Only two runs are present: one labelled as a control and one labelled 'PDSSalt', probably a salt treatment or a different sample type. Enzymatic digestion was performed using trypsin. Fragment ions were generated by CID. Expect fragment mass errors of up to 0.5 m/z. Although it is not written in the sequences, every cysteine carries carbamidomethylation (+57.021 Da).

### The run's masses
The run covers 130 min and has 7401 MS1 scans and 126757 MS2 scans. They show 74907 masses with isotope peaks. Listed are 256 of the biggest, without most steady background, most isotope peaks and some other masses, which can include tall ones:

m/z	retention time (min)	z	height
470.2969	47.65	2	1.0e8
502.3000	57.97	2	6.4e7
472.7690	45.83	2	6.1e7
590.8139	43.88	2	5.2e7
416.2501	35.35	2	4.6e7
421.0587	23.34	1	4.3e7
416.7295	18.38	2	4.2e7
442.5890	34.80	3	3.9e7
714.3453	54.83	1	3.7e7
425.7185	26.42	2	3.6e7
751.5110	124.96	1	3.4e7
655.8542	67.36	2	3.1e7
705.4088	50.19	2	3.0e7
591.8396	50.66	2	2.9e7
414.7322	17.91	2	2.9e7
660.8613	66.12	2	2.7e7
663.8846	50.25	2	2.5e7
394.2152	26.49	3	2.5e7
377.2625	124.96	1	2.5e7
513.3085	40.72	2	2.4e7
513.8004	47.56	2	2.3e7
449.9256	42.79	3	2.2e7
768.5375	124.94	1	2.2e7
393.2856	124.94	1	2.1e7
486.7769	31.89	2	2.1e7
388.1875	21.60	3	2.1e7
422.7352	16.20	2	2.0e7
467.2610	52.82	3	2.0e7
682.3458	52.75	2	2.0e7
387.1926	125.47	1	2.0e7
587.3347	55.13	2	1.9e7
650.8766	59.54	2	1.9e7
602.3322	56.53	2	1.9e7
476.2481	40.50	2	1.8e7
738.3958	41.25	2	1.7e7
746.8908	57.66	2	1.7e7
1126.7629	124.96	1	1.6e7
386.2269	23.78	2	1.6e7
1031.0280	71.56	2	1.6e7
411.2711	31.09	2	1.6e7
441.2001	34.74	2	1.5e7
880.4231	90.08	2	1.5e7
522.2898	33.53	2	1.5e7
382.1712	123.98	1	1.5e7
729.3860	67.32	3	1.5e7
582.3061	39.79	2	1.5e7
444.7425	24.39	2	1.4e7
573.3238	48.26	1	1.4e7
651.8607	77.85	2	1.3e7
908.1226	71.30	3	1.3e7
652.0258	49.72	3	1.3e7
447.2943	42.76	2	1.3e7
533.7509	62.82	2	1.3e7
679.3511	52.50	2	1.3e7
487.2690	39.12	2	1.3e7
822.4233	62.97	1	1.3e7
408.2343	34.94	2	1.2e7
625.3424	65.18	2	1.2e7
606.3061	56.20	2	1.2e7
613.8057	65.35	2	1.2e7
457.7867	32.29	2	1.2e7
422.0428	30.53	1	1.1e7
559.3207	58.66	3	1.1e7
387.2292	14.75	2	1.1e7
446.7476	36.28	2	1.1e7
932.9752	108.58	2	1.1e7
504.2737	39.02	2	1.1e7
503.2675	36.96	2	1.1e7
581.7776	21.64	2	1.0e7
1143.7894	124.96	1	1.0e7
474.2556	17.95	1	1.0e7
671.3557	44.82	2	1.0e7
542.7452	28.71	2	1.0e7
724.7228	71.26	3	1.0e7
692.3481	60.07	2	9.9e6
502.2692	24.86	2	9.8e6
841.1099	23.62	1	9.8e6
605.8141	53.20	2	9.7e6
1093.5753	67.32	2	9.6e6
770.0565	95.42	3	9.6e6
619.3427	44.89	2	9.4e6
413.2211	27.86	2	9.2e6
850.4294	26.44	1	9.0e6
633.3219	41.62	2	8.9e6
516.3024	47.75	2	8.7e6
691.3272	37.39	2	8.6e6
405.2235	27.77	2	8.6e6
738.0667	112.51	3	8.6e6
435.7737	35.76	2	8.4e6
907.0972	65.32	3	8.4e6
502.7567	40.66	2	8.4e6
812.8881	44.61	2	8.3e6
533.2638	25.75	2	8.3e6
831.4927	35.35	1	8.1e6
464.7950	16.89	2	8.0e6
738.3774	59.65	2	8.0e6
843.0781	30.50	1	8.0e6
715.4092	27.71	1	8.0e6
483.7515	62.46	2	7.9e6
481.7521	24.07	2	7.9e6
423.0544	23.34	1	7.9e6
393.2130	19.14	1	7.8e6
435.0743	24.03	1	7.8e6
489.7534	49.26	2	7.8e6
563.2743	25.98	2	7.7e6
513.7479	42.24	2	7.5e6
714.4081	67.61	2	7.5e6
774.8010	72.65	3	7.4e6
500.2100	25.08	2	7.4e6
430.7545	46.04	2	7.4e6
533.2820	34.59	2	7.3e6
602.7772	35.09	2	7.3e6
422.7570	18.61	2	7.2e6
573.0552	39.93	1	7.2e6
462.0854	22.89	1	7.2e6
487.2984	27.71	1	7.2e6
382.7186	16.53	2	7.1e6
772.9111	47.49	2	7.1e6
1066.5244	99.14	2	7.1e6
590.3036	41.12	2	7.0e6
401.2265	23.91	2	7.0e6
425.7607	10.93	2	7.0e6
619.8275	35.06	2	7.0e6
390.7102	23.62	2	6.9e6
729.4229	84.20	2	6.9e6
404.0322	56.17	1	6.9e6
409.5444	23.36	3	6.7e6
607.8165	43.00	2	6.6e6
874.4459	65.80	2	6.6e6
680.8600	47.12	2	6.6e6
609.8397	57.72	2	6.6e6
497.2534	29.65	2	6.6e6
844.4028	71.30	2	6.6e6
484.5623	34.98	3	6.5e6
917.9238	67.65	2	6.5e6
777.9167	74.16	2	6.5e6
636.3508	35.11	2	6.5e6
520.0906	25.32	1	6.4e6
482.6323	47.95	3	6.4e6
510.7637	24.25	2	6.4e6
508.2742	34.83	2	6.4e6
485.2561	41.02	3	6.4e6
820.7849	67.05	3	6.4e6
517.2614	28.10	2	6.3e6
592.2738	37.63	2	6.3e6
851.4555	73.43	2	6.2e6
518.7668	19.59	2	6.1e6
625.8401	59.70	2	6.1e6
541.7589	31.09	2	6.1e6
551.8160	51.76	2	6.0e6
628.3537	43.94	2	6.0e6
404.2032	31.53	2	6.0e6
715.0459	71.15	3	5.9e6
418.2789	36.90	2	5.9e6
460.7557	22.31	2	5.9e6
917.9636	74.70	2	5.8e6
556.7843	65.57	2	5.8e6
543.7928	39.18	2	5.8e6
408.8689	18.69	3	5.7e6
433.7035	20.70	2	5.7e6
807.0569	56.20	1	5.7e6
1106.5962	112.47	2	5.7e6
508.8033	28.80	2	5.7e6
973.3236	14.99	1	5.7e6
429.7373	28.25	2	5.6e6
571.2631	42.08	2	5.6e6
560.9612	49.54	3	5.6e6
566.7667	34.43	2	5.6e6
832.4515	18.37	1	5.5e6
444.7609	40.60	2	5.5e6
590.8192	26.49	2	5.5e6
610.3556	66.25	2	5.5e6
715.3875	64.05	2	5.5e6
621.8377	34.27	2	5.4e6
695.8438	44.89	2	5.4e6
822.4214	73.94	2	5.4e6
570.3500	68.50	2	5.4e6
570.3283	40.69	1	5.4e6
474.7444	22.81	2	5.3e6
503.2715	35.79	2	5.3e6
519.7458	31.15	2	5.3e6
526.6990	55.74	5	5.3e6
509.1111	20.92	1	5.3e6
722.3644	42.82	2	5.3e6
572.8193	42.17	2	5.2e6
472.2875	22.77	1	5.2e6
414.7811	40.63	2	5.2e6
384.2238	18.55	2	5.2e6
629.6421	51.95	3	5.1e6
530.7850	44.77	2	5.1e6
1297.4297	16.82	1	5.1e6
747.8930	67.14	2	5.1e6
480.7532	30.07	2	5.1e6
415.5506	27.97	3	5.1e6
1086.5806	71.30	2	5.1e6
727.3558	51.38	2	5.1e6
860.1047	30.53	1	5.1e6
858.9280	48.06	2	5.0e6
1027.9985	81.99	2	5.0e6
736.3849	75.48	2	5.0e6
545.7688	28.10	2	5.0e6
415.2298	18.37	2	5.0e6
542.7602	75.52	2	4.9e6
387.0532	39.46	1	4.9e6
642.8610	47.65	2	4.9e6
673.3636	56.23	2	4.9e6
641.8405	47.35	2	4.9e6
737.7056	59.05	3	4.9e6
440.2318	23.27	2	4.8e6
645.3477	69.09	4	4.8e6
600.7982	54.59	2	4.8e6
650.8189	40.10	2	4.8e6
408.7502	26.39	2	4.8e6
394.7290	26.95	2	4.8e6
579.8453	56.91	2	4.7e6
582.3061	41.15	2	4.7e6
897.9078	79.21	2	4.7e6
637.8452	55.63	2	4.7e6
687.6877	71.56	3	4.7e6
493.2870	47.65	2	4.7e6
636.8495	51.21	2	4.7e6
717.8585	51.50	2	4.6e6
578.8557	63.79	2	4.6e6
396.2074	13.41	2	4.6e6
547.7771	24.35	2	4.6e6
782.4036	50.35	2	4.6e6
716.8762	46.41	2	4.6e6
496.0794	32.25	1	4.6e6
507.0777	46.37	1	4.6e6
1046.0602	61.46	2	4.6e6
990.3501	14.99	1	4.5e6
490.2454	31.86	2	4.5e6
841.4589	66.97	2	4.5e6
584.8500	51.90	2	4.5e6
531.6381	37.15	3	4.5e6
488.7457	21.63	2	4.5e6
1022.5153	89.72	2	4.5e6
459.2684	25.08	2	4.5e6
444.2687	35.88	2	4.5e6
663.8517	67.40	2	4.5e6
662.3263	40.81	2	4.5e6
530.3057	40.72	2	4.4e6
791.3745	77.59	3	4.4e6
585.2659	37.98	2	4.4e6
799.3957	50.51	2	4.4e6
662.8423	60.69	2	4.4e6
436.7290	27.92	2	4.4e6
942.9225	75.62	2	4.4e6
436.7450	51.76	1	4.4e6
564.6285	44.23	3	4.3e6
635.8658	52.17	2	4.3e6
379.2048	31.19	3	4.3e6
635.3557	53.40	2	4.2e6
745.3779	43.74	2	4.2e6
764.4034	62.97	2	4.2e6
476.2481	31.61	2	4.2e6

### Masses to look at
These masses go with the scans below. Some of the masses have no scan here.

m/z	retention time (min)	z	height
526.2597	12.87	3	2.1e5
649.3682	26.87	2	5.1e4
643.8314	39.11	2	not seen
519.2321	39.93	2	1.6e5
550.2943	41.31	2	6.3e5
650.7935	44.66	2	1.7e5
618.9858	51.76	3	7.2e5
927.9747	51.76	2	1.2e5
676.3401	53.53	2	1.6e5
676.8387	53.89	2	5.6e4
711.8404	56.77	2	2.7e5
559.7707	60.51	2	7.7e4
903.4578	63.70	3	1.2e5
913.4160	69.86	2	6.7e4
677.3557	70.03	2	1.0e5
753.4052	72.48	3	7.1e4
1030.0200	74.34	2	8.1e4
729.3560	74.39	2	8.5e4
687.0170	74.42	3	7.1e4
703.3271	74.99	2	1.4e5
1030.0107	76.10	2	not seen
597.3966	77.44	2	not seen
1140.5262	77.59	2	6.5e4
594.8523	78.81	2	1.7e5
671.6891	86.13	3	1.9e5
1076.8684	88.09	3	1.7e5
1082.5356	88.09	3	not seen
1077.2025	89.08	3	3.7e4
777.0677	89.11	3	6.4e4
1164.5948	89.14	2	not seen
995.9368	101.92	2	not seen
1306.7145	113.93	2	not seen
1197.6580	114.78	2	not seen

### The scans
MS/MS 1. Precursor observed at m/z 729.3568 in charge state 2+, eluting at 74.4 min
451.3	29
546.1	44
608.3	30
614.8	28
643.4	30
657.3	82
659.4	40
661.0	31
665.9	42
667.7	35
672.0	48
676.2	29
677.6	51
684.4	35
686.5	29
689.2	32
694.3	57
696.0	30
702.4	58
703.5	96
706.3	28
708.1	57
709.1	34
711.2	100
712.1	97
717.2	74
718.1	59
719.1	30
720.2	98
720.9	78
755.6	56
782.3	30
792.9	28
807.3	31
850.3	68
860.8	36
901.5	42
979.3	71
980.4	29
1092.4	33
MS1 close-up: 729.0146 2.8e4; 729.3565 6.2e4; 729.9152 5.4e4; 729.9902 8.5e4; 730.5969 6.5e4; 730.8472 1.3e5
Sequence: FAFIEFADDVGAR
Probability: 0.90
Competing matches: none in contention
Annotation:
y7: 703.5
y8 +F: 850.3
y9 +E: 979.3
y10 +I: 1092.4
b5: 608.3
a4: 451.3
precursor-H2O^2: 720.2
y9 isotope: 980.4

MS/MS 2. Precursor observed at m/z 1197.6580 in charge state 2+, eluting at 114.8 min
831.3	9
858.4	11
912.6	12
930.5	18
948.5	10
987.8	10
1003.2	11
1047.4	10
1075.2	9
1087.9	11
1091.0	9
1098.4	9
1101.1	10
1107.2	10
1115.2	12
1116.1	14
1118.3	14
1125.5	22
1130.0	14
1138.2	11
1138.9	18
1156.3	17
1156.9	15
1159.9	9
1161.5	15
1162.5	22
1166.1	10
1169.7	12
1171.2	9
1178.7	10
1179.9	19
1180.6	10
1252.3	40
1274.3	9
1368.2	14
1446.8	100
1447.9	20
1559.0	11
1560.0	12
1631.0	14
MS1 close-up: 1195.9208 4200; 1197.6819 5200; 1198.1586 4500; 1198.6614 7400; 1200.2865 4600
Sequence: YDVVTSVAIPLALAGTSLFMIGR
Probability: 0.60
Competing matches: none in contention
Annotation:
y14: 1446.8
y15 +I: 1560.0
y16 +A: 1631.0
b9: 948.5
b9-H2O: 930.5
y14 isotope: 1447.9

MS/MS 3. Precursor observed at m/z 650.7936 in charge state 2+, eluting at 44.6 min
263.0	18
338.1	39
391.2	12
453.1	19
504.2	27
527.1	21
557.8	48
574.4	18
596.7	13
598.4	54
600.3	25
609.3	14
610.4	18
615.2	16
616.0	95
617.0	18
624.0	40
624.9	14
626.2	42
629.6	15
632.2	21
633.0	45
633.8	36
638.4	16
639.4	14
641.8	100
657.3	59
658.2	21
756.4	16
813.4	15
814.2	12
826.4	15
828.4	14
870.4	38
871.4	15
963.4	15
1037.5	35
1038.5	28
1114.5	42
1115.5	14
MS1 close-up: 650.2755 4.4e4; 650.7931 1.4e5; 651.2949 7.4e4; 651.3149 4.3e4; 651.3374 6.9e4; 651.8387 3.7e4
Sequence: SVDEGGVGFDYR
Probability: 0.99
Competing matches: none in contention
Annotation:
y2 +YR: 338.1
y3 +D: 453.1
y4 +F: 600.3
y5 +G: 657.3
y6 +V: 756.4
y7 +G: 813.4
y8 +G: 870.4
y10 +DE: 1114.5
y10^2: 557.8
b10: 963.4
b6-H2O: 527.1
b7-H2O: 626.2
precursor-H2O^2: 641.8
y5 isotope: 658.2
y8 isotope: 871.4
y10 isotope: 1115.5

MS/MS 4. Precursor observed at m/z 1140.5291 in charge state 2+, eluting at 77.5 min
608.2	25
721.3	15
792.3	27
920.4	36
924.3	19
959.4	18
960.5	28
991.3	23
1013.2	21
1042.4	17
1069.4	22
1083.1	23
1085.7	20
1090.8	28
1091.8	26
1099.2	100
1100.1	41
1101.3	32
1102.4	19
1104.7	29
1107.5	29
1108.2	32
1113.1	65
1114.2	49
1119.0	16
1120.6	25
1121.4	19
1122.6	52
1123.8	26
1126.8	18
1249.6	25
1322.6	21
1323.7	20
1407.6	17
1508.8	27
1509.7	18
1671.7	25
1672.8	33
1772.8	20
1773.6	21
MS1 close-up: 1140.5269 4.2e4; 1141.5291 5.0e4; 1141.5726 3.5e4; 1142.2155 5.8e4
Sequence: GFGFVTYTSAEEAGAAITGMDGK
Probability: 0.99
Competing matches: none in contention
Annotation:
y6: 608.2
y7 +I: 721.3
y8 +A: 792.3
y10 +GA: 920.4
y11 +A: 991.3
y12 +E: 1120.6
y13 +E: 1249.6
y15 +SA: 1407.6
y16 +T: 1508.8
y17 +Y: 1671.7
y18 +T: 1772.8
b9: 960.5
b17: 1672.8
y12 isotope: 1121.4
y16 isotope: 1509.7
y18 isotope: 1773.6

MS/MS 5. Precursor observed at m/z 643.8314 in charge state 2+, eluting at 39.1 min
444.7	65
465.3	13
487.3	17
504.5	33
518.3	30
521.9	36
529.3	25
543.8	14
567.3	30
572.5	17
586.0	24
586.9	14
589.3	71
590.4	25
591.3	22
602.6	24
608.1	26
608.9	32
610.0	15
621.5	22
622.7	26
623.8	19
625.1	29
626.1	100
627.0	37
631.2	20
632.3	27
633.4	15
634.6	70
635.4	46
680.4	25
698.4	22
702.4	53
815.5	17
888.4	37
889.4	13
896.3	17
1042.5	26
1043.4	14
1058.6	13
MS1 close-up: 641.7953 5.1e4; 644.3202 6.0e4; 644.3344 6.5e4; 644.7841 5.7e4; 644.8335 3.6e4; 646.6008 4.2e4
Sequence: EVDQLLAEQGGK
Probability: 0.90
Competing matches: none in contention
Annotation:
y5: 518.3
y6 +A: 589.3
y7 +L: 702.4
y8 +L: 815.5
y10 +DQ: 1058.6
b6: 698.4
b5-H2O: 567.3
b6-H2O: 680.4
precursor-H2O^2: 634.6
y6 isotope: 590.4

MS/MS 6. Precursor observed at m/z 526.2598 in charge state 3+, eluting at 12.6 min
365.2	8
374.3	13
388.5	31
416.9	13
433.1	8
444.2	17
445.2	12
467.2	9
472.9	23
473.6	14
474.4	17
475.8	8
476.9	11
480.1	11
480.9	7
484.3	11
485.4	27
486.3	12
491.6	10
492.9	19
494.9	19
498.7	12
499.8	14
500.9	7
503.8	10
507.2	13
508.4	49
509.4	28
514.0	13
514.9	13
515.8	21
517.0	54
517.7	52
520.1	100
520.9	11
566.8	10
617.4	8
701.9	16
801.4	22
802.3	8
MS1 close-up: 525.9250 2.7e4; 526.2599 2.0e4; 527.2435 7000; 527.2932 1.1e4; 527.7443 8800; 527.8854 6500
Sequence: RGETPPHGTQNPER with an M+1 precursor
Probability: 0.60
Competing matches: none in contention
Annotation:
y7: 801.4
y10^2 +PPH: 566.8
y11^2 +T: 617.4
b4: 444.2
b7^2 +PPH: 388.5
b8^2 +G: 416.9
b9^2 +T: 467.2
precursor-H2O^3: 520.1
y7 isotope: 802.3

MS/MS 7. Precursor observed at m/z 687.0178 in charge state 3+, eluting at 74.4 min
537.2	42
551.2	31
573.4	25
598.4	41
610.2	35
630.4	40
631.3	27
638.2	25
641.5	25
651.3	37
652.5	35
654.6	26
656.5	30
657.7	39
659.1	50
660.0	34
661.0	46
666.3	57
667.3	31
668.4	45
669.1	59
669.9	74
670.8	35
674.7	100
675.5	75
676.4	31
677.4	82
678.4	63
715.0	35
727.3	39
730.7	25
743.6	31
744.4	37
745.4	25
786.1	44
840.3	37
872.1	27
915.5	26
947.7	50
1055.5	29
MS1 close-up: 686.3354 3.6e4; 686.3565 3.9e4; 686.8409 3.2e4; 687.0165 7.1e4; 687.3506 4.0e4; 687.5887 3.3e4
Sequence: WGGALLELSQMQNGPESLK with an M+1 precursor
Probability: 0.90
Competing matches: none in contention
Annotation:
y5: 573.4
y6 +G: 630.4
y7 +N: 744.4
y11^2: 610.2
y12^2 +L: 666.3
y13^2 +E: 730.7
b6: 598.4
b7 +E: 727.3
b8 +L: 840.3
b10 +SQ: 1055.5
b13^2 +MQN: 715.0
b14^2 +G: 743.6

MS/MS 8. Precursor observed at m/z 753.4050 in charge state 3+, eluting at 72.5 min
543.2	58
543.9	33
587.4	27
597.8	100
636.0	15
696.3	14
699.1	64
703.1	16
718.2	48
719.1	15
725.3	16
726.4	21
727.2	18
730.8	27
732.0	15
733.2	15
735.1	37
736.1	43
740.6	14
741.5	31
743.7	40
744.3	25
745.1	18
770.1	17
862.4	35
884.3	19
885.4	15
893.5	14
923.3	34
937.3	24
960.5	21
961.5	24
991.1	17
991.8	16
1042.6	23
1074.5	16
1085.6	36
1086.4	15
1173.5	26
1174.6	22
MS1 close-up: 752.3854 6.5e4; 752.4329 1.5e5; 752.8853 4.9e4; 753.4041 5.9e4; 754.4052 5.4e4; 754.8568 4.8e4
Sequence: EAGVHGLVVPDVPLEETDILR
Probability: 0.90
Competing matches: none in contention
Annotation:
y9: 1085.6
y9^2: 543.2
y12^2 +PDV: 699.1
b9: 862.4
b11 +PD: 1074.5
b12 +V: 1173.5
b12^2: 587.4
b13^2 +P: 636.0
b20^2: 1042.6
y9 isotope: 1086.4
b12 isotope: 1174.6

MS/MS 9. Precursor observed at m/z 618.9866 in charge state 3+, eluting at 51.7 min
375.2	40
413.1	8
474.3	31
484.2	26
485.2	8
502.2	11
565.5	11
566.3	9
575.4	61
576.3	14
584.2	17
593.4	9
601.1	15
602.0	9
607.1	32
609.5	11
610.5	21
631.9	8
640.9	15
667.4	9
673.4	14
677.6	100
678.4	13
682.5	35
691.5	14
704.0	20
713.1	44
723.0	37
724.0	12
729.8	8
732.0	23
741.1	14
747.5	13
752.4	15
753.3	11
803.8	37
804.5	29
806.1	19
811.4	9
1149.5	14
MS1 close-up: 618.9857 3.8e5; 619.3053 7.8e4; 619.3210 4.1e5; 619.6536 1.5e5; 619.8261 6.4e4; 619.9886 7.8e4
Sequence: EDGEAPDKPLDITVISR
Probability: 0.99
Competing matches: none in contention
Annotation:
y3 +ISR: 375.2
y4 +V: 474.3
y5 +T: 575.4
y7 +DI: 803.8
y12^2: 677.6
y13^2 +A: 713.1
y15^2 +GE: 806.1
b5: 502.2
b11^2: 584.2
b12^2 +I: 640.9
b13^2 +T: 691.5
b14^2 +V: 741.1
b5-H2O: 484.2
b11-H2O: 1149.5
b12-H2O^2: 631.9
b13-H2O^2: 682.5
b14-H2O^2: 732.0
b5-H2O isotope: 485.2
y5 isotope: 576.3

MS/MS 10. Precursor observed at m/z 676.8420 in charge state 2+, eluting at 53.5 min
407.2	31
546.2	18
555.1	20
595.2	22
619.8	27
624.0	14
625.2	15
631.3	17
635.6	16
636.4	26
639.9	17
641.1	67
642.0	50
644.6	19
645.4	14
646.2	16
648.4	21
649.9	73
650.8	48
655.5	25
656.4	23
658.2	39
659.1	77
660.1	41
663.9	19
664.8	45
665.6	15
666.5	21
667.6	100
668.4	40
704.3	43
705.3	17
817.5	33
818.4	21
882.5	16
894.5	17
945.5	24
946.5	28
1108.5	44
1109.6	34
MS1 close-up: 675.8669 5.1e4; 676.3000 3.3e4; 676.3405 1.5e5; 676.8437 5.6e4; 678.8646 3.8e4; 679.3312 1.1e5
Sequence: NEYQLTDDIIK with an M+1 precursor
Probability: 0.99
Competing matches: none in contention
Annotation:
y6: 704.3
y7 +L: 817.5
y8 +Q: 945.5
y9 +Y: 1108.5
y10^2 +E: 619.8
b3 +NEY: 407.2
b5 +QL: 648.4
b5-NH3: 631.3
precursor-H2O^2: 667.6
y6 isotope: 705.3
y7 isotope: 818.4
y9 isotope: 1109.6

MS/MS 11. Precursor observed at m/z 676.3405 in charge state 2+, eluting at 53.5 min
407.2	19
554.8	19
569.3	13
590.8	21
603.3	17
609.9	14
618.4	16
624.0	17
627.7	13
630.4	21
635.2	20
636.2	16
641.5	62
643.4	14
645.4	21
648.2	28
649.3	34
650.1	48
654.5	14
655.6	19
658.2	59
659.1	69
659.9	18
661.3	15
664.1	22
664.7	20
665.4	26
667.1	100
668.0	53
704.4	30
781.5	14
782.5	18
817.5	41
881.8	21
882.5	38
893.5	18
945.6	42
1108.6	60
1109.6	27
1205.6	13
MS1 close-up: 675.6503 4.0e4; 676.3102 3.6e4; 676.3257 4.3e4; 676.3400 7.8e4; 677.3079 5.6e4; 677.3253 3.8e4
Sequence: NEYQLTDDIIK
Probability: 0.99
Competing matches: none in contention
Annotation:
y5: 603.3
y6 +T: 704.4
y7 +L: 817.5
y8 +Q: 945.6
y9 +Y: 1108.6
y9^2: 554.8
b3 +NEY: 407.2
b5 +QL: 648.2
b10: 1205.6
b5-H2O: 630.4
precursor-H2O^2: 667.1
y9 isotope: 1109.6

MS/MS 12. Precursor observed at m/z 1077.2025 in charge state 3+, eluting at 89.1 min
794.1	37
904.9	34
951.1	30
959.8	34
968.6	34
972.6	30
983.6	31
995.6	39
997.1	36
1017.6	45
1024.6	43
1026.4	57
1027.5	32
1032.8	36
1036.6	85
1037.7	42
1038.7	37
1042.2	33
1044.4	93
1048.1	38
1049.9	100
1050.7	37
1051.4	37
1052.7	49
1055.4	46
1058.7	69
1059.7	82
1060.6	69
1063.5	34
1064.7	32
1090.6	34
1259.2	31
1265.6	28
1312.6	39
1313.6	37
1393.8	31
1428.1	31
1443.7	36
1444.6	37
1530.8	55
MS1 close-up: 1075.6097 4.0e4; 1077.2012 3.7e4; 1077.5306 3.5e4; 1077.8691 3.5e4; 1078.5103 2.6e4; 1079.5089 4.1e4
Sequence: LAVAINDLMQSHFSEFLPYSNAYLEVEK with an M+1 precursor
Probability: 0.55
Competing matches: none in contention
Annotation:
y9: 1052.7
y11 +PY: 1312.6
y16^2: 968.6
b25^2: 1428.1
a12: 1265.6
y11 isotope: 1313.6

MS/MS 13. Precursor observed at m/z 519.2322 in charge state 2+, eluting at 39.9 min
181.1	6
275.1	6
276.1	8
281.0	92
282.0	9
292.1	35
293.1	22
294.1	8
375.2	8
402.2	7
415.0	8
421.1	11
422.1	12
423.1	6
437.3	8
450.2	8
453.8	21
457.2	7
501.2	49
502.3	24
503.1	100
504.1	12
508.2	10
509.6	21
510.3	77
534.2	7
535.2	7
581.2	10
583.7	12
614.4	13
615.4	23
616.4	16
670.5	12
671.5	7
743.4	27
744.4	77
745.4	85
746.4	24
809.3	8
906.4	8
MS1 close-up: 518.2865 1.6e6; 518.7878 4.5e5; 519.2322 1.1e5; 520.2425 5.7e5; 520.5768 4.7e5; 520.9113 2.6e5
Sequence: unassigned

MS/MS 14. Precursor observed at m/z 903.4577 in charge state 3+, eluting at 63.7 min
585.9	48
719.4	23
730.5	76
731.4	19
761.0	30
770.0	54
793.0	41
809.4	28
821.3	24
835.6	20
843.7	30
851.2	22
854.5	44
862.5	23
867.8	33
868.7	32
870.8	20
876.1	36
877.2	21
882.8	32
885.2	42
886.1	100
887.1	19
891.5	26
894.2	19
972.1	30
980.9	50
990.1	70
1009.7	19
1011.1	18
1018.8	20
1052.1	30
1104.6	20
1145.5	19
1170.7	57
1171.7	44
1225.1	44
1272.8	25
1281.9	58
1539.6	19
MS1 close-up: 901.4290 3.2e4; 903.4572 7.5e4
Sequence: SVGVYVHCGSVYETPETLGATQLLK
Probability: 0.90
Competing matches: none in contention
Annotation:
y7: 730.5
y8 +L: 843.7
y11 +PET: 1170.7
y11^2: 585.9
b11: 1145.5
b13^2 +YE: 719.4
b14^2 +T: 770.0
b16^2 +PE: 882.8
b18^2 +TL: 990.1
b19^2 +G: 1018.8
b21^2 +AT: 1104.6
b23^2 +QL: 1225.1
b24^2 +L: 1281.9
b14-H2O^2: 761.0
b15-H2O^2: 809.4
b18-H2O^2: 980.9
b19-H2O^2: 1009.7
b24-H2O^2: 1272.8
y7 isotope: 731.4
y11 isotope: 1171.7

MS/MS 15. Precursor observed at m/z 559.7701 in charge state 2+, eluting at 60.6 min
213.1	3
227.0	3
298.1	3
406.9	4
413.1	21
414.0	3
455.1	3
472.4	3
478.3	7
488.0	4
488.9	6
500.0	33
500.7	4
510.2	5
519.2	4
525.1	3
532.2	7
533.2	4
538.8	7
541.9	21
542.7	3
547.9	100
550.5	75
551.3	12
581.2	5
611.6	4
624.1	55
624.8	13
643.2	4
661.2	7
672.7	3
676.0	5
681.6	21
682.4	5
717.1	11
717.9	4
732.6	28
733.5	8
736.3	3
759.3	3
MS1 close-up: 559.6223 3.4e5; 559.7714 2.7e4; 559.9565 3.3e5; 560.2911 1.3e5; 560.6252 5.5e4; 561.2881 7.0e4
Sequence: unknown

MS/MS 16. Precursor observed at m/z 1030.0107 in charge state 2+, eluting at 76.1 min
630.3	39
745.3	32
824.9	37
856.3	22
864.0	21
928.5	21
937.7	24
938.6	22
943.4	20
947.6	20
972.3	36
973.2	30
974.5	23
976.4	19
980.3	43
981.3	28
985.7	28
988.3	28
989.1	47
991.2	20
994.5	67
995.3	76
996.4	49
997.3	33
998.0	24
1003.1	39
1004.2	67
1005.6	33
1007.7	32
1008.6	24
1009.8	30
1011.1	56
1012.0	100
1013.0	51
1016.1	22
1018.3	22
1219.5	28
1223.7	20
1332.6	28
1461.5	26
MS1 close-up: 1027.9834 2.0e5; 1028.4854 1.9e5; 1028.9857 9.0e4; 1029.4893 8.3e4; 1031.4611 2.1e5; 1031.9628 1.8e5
Sequence: WGGALLELSQMQN(deam)GPESLK
Probability: 0.70
Competing matches: none in contention
Annotation:
y6: 630.3
y7 +N(deam): 745.3
y9 +MQ: 1004.2
y11 +SQ: 1219.5
y12 +L: 1332.6
y13 +E: 1461.5
y8-NH3: 856.3

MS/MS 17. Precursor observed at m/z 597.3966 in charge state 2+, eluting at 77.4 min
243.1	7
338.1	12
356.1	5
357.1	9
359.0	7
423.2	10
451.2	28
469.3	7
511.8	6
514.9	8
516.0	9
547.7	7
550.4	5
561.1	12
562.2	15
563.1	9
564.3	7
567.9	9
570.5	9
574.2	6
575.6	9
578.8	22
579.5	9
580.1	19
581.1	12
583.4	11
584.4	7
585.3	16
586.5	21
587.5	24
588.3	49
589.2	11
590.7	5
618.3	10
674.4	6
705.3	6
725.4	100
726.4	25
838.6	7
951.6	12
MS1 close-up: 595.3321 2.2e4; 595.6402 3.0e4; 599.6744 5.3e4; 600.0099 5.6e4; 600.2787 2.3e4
Sequence: EILLPVGIVLK
Probability: 0.70
Competing matches: none in contention
Annotation:
y7: 725.4
y8 +L: 838.6
y9 +L: 951.6
b2 +EI: 243.1
b3 +L: 356.1
b4 +L: 469.3
b3-H2O: 338.1
b4-H2O: 451.2
precursor-H2O^2: 588.3
y7 isotope: 726.4

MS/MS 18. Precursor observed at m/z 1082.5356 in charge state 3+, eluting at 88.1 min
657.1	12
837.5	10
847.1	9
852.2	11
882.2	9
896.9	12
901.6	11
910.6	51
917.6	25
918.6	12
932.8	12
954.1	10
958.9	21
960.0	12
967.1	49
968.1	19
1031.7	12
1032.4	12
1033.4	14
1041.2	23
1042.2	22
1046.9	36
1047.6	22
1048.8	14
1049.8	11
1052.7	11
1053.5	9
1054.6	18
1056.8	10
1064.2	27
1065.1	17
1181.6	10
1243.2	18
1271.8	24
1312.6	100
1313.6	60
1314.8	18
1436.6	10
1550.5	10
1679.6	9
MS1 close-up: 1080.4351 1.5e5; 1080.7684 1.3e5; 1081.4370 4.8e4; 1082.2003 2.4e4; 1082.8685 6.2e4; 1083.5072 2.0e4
Sequence: LAVAINDLM(ox)QSHFSEFLPYSNAYLEVEK with an M+1 precursor
Probability: 0.60
Competing matches: none in contention
Annotation:
y9: 1052.7
y11 +PY: 1312.6
y11^2: 657.1
b16^2: 910.6
b17^2 +L: 967.1
b16-H2O^2: 901.6
y9 isotope: 1053.5
y11 isotope: 1313.6

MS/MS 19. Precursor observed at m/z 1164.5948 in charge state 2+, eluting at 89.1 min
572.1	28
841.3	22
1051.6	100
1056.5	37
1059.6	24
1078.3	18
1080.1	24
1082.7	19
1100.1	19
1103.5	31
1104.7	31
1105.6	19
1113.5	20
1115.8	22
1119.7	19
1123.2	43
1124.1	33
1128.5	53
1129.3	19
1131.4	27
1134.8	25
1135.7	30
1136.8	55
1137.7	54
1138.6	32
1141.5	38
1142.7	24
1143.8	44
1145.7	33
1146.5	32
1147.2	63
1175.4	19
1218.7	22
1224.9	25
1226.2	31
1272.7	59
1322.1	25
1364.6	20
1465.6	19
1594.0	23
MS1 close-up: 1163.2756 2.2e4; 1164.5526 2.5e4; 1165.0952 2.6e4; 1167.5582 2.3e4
Sequence: DLEAGLIENTPAPAIAIDYWR
Probability: 0.90
Competing matches: none in contention
Annotation:
y11: 1272.7
b8: 841.3
b10 +NT: 1056.5
b12 +PA: 1224.9
b11-H2O: 1135.7

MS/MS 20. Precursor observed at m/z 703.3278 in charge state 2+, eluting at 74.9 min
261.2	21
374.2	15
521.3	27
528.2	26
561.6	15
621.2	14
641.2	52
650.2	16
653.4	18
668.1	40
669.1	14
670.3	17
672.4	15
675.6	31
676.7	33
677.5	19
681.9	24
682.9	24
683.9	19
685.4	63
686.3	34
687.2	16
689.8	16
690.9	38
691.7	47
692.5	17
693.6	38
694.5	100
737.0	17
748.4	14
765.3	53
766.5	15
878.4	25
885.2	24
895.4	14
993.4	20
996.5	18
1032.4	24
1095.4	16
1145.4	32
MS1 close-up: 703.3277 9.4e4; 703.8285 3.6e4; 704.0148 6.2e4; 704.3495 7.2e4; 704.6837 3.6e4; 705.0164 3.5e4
Sequence: (pyro)-QTAEDLDEFLNK
Probability: 0.99
Competing matches: none in contention
Annotation:
y2 +NK: 261.2
y3 +L: 374.2
y4 +F: 521.3
y5 +E: 650.2
y6 +D: 765.3
y7 +L: 878.4
y8 +D: 993.4
y9^2 +E: 561.6
b5: 528.2
b6 +L: 641.2
b8 +DE: 885.2
b9 +F: 1032.4
b10 +L: 1145.4
y6-NH3: 748.4
precursor-H2O^2: 694.5
y6 isotope: 766.5

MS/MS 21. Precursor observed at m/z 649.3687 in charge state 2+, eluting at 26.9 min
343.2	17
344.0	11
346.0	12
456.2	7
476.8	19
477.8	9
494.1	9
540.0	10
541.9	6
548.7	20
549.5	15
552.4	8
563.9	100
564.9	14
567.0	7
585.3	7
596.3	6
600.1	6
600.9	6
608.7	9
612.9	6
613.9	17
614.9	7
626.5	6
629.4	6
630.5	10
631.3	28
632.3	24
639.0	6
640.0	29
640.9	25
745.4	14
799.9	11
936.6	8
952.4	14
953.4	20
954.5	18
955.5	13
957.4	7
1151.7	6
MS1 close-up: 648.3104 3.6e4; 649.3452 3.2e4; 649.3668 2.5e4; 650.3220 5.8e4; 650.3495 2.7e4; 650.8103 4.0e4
Sequence: TVQQQQQLPVK with an M+1 precursor
Probability: 0.70
Competing matches: none in contention
Annotation:
y3 +PVK: 343.2
y4 +L: 456.2
y9^2: 548.7
b5: 585.3
b8-H2O: 936.6
precursor-H2O^2: 640.0

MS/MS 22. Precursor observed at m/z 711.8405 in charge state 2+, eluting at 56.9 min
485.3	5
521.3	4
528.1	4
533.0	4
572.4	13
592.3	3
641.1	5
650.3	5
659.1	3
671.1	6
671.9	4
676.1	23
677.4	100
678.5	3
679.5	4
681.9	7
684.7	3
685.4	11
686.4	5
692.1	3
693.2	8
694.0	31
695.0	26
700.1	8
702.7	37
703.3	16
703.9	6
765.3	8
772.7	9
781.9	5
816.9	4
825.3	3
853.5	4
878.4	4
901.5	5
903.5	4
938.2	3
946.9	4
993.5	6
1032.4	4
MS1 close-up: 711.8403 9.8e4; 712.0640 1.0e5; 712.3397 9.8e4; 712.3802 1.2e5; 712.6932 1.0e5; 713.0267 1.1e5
Compared with scan 20, the neutral mass is about 17.03 Da heavier. Recurring here: that scan's y4, y5, y6, y7 and y8.
Sequence: QTAEDLDEFLNK
Probability: 0.90
Competing matches: none in contention
Annotation:
y4: 521.3
y5 +E: 650.3
y6 +D: 765.3
y7 +L: 878.4
y8 +D: 993.5
b5-NH3: 528.1
b9-NH3: 1032.4
precursor-H2O^2: 702.7

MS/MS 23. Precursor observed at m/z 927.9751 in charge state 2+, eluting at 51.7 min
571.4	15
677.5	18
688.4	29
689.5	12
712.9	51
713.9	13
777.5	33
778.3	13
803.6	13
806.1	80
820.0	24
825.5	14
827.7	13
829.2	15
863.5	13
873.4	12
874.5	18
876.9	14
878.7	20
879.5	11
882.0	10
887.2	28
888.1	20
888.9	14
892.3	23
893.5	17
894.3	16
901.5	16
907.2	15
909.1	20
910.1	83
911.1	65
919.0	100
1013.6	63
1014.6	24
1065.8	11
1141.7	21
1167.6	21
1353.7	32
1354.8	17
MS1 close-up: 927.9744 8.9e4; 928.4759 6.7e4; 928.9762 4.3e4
Same neutral mass as scan 9, in a different charge state and at about the same time. The peaks in common include scan 9's y7, y12^2, y13^2 and y15^2.
Sequence: EDGEAPDKPLDITVISR
Probability: 0.99
Competing matches: none in contention
Annotation:
y6: 688.4
y7 +D: 803.6
y9 +PL: 1013.6
y10 +K: 1141.7
y10^2: 571.4
y12 +PD: 1353.7
y12^2: 677.5
y13^2 +A: 712.9
y14^2 +E: 777.5
y15^2 +G: 806.1
y16^2 +D: 863.5
b11: 1167.6
precursor-H2O^2: 919.0
y6 isotope: 689.5
y9 isotope: 1014.6
y12 isotope: 1354.8

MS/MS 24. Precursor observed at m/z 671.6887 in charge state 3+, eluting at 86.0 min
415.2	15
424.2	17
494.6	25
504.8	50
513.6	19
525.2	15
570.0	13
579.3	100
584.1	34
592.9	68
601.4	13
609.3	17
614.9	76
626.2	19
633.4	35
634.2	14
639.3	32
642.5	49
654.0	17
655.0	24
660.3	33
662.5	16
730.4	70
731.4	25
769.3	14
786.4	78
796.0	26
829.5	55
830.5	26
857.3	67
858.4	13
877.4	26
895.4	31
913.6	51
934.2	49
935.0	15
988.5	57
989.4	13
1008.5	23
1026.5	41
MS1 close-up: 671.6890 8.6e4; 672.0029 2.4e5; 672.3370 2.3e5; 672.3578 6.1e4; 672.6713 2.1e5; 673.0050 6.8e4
Sequence: ELTHLDVDNFVEEVLLK
Probability: 0.90
Competing matches: none in contention
Annotation:
y5: 601.4
y6 +E: 730.4
y7 +V: 829.5
y7^2: 415.2
b10^2: 592.9
b11^2 +V: 642.5
b16^2: 934.2
y6 isotope: 731.4
y7 isotope: 830.5

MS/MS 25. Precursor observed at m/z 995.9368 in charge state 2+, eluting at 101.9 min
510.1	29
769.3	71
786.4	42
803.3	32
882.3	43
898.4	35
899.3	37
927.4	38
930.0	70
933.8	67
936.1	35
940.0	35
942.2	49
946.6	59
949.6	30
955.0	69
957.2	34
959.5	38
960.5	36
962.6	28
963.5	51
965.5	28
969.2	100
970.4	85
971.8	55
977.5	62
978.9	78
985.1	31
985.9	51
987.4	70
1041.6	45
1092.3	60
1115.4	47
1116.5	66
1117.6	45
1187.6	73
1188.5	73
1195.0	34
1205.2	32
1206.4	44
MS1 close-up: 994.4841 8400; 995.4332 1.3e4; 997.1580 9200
Sequence: unassigned

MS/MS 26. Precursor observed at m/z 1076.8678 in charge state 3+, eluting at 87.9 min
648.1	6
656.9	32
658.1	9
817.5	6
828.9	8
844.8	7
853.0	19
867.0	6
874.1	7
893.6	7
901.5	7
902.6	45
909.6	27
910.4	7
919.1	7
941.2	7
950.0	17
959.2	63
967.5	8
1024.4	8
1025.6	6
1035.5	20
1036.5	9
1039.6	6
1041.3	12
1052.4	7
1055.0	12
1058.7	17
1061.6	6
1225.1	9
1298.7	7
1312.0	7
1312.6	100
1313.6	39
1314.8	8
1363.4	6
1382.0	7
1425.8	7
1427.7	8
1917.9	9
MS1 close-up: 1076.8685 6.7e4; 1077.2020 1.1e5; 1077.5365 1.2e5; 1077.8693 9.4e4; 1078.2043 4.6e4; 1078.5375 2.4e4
Sequence: LAVAINDLMQSHFSEFLPYSNAYLEVEK
Probability: 0.90
Competing matches: none in contention
Annotation:
y11: 1312.6
y11^2: 656.9
y12 +L: 1425.8
y21^3: 844.8
b15^2: 828.9
b16^2 +F: 902.6
b17^2 +L: 959.2
b22^2: 1225.1
b24^2 +YL: 1363.4
b25^2 +E: 1427.7
y9-NH3: 1035.5
y16-H2O: 1917.9
b16-H2O^2: 893.6
b17-H2O^2: 950.0
y9-NH3 isotope: 1036.5
y11 isotope: 1313.6

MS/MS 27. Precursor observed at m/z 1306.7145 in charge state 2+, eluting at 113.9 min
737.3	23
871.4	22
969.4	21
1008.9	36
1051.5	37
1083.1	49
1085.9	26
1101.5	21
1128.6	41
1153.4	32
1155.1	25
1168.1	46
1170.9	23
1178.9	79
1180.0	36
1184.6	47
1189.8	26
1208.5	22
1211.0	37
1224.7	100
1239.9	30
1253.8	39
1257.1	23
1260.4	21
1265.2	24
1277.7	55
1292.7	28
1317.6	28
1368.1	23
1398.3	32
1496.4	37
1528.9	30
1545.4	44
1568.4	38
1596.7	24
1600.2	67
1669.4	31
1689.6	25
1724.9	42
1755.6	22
Sequence: AGDTVLIIEDLVTSGASVLETAAPLR with an M+1 precursor
Probability: 0.30
Competing matches: HTPM(ox)ASAASTSASAAVAVASRLLLRR with an M+1 precursor (confidence 0.15)
Annotation (best match):
y9: 969.4
y12 +GAS: 1184.6
b12: 1239.9

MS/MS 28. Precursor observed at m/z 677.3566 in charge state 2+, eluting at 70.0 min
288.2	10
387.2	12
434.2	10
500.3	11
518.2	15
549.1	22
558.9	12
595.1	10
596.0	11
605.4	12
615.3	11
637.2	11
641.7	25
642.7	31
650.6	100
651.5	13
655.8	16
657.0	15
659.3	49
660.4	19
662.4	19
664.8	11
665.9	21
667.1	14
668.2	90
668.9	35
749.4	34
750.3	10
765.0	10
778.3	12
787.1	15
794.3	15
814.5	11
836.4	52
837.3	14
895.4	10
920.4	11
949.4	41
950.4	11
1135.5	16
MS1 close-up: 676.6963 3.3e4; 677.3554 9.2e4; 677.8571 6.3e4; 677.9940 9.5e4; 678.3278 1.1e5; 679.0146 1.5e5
Sequence: AFSVISSLDTWK
Probability: 0.99
Competing matches: none in contention
Annotation:
y3 +TWK: 434.2
y4 +D: 549.1
y5 +L: 662.4
y6 +S: 749.4
y7 +S: 836.4
y8 +I: 949.4
y10 +SV: 1135.5
y11^2 +F: 641.7
b5: 518.2
b6 +S: 605.4
b9 +SLD: 920.4
b3-H2O: 288.2
b4-H2O: 387.2
b5-H2O: 500.3
precursor-H2O^2: 668.2
y6 isotope: 750.3
y7 isotope: 837.3
y8 isotope: 950.4

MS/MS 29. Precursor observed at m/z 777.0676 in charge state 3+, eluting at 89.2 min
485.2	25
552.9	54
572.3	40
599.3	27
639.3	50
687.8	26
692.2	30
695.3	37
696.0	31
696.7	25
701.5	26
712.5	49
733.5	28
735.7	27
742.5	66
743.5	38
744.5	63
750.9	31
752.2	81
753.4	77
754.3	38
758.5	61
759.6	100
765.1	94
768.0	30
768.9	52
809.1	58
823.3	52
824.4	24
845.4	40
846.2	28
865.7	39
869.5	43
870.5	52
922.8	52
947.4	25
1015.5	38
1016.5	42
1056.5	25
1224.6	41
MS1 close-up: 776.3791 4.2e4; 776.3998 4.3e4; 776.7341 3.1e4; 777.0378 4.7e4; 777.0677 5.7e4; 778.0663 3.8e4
Sequence: DLEAGLIENTPAPAIAIDYWR with an M+1 precursor
Probability: 0.90
Competing matches: none in contention
Annotation:
y4: 639.3
y5 +I: 752.2
y6 +A: 823.3
y9^2 +PAI: 552.9
y13^2: 744.5
y14^2 +E: 809.1
y15^2 +I: 865.7
b6: 599.3
b7 +I: 712.5
b10 +ENT: 1056.5
b12 +PA: 1224.6
b14^2 +PA: 696.7
b17^2 +IAI: 845.4
y12^2 or b14-H2O^2: 687.8
y13-H2O^2 or y13-NH3^2: 735.7
y6 isotope: 824.4

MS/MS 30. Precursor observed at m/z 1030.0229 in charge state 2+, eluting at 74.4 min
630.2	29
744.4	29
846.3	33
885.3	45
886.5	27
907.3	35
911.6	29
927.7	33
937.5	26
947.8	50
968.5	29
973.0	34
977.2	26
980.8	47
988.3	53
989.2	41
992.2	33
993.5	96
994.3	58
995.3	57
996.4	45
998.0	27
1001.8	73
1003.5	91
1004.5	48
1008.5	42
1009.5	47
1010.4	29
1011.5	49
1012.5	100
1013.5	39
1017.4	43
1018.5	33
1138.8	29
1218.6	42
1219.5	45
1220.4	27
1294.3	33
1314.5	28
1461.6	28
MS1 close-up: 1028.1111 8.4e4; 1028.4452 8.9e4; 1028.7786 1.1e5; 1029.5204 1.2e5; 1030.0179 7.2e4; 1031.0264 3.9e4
Sequence: WGGALLELSQMQNGPESLK with an M+1 precursor
Probability: 0.40
Competing matches: none in contention
Annotation:
y6: 630.2
y7 +N: 744.4
y9 +MQ: 1003.5
y11 +SQ: 1218.6
b12: 1314.5
b9 or y18-H2O^2: 927.7
y9 isotope: 1004.5

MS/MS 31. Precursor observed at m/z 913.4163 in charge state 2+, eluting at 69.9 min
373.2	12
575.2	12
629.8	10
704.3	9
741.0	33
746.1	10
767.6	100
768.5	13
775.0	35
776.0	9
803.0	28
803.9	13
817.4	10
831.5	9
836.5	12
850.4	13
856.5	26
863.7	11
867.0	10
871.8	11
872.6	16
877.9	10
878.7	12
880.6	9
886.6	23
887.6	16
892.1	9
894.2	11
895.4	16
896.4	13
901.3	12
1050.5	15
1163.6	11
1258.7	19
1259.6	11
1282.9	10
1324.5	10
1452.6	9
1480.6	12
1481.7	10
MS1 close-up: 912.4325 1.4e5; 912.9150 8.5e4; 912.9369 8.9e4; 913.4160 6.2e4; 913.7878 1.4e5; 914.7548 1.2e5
Sequence: GYAPICLGYEDFYTR with an M+1 precursor
Probability: 0.40
Competing matches: none in contention
Annotation:
y8: 1050.5
y9 +L: 1163.6
y12^2 +PIC: 767.6
y13^2 +A: 803.0

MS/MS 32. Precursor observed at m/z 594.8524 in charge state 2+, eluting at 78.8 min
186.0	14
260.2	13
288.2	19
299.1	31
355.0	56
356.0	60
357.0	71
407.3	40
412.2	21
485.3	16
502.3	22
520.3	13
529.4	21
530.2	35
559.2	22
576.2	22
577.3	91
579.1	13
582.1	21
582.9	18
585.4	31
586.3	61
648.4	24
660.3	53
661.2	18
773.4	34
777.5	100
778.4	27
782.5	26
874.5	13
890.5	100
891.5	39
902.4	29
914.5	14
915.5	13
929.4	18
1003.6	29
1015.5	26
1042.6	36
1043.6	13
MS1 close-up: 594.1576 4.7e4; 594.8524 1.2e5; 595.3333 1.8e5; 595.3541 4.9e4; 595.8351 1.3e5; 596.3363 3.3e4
Sequence: ANILEQLFLK
Probability: 0.99
Competing matches: none in contention
Annotation:
y2 +LK: 260.2
y3 +F: 407.3
y4 +L: 520.3
y5 +Q: 648.4
y6 +E: 777.5
y7 +L: 890.5
y8 +I: 1003.6
y9^2 +N: 559.2
b2 +AN: 186.0
b3 +I: 299.1
b4 +L: 412.2
b7 +EQL: 782.5
b8 +F: 929.4
b9 +L: 1042.6
y4-H2O or y8^2: 502.3
precursor-H2O^2: 586.3
y6 isotope: 778.4
y7 isotope: 891.5
b9 isotope: 1043.6

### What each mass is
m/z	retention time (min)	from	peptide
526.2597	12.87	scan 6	RGETPPHGTQNPER with an M+1 precursor (uncertain)
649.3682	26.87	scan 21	TVQQQQQLPVK with an M+1 precursor (uncertain)
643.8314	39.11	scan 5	EVDQLLAEQGGK
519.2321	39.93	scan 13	unassigned
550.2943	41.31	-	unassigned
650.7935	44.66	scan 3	SVDEGGVGFDYR
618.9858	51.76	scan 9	EDGEAPDKPLDITVISR
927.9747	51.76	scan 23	EDGEAPDKPLDITVISR
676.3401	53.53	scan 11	NEYQLTDDIIK
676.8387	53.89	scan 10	NEYQLTDDIIK with an M+1 precursor
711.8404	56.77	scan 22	QTAEDLDEFLNK
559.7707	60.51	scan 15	unassigned
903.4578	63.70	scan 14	SVGVYVHCGSVYETPETLGATQLLK
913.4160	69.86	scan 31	GYAPICLGYEDFYTR with an M+1 precursor (only a guess)
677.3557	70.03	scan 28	AFSVISSLDTWK
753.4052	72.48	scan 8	EAGVHGLVVPDVPLEETDILR
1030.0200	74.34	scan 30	WGGALLELSQMQNGPESLK with an M+1 precursor (only a guess)
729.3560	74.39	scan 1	FAFIEFADDVGAR
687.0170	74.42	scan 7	WGGALLELSQMQNGPESLK with an M+1 precursor
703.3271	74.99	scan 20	(pyro)-QTAEDLDEFLNK
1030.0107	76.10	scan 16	WGGALLELSQMQN(deam)GPESLK (uncertain)
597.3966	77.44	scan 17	EILLPVGIVLK (uncertain)
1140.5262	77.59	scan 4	GFGFVTYTSAEEAGAAITGMDGK
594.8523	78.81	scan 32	ANILEQLFLK
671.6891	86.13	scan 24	ELTHLDVDNFVEEVLLK
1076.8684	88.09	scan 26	LAVAINDLMQSHFSEFLPYSNAYLEVEK
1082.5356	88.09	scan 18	LAVAINDLM(ox)QSHFSEFLPYSNAYLEVEK with an M+1 precursor (uncertain)
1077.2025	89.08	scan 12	LAVAINDLMQSHFSEFLPYSNAYLEVEK with an M+1 precursor (uncertain)
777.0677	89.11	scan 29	DLEAGLIENTPAPAIAIDYWR with an M+1 precursor
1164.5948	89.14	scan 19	DLEAGLIENTPAPAIAIDYWR
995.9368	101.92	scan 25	unassigned
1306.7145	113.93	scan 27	AGDTVLIIEDLVTSGASVLETAAPLR with an M+1 precursor (only a guess)
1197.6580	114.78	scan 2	YDVVTSVAIPLALAGTSLFMIGR (uncertain)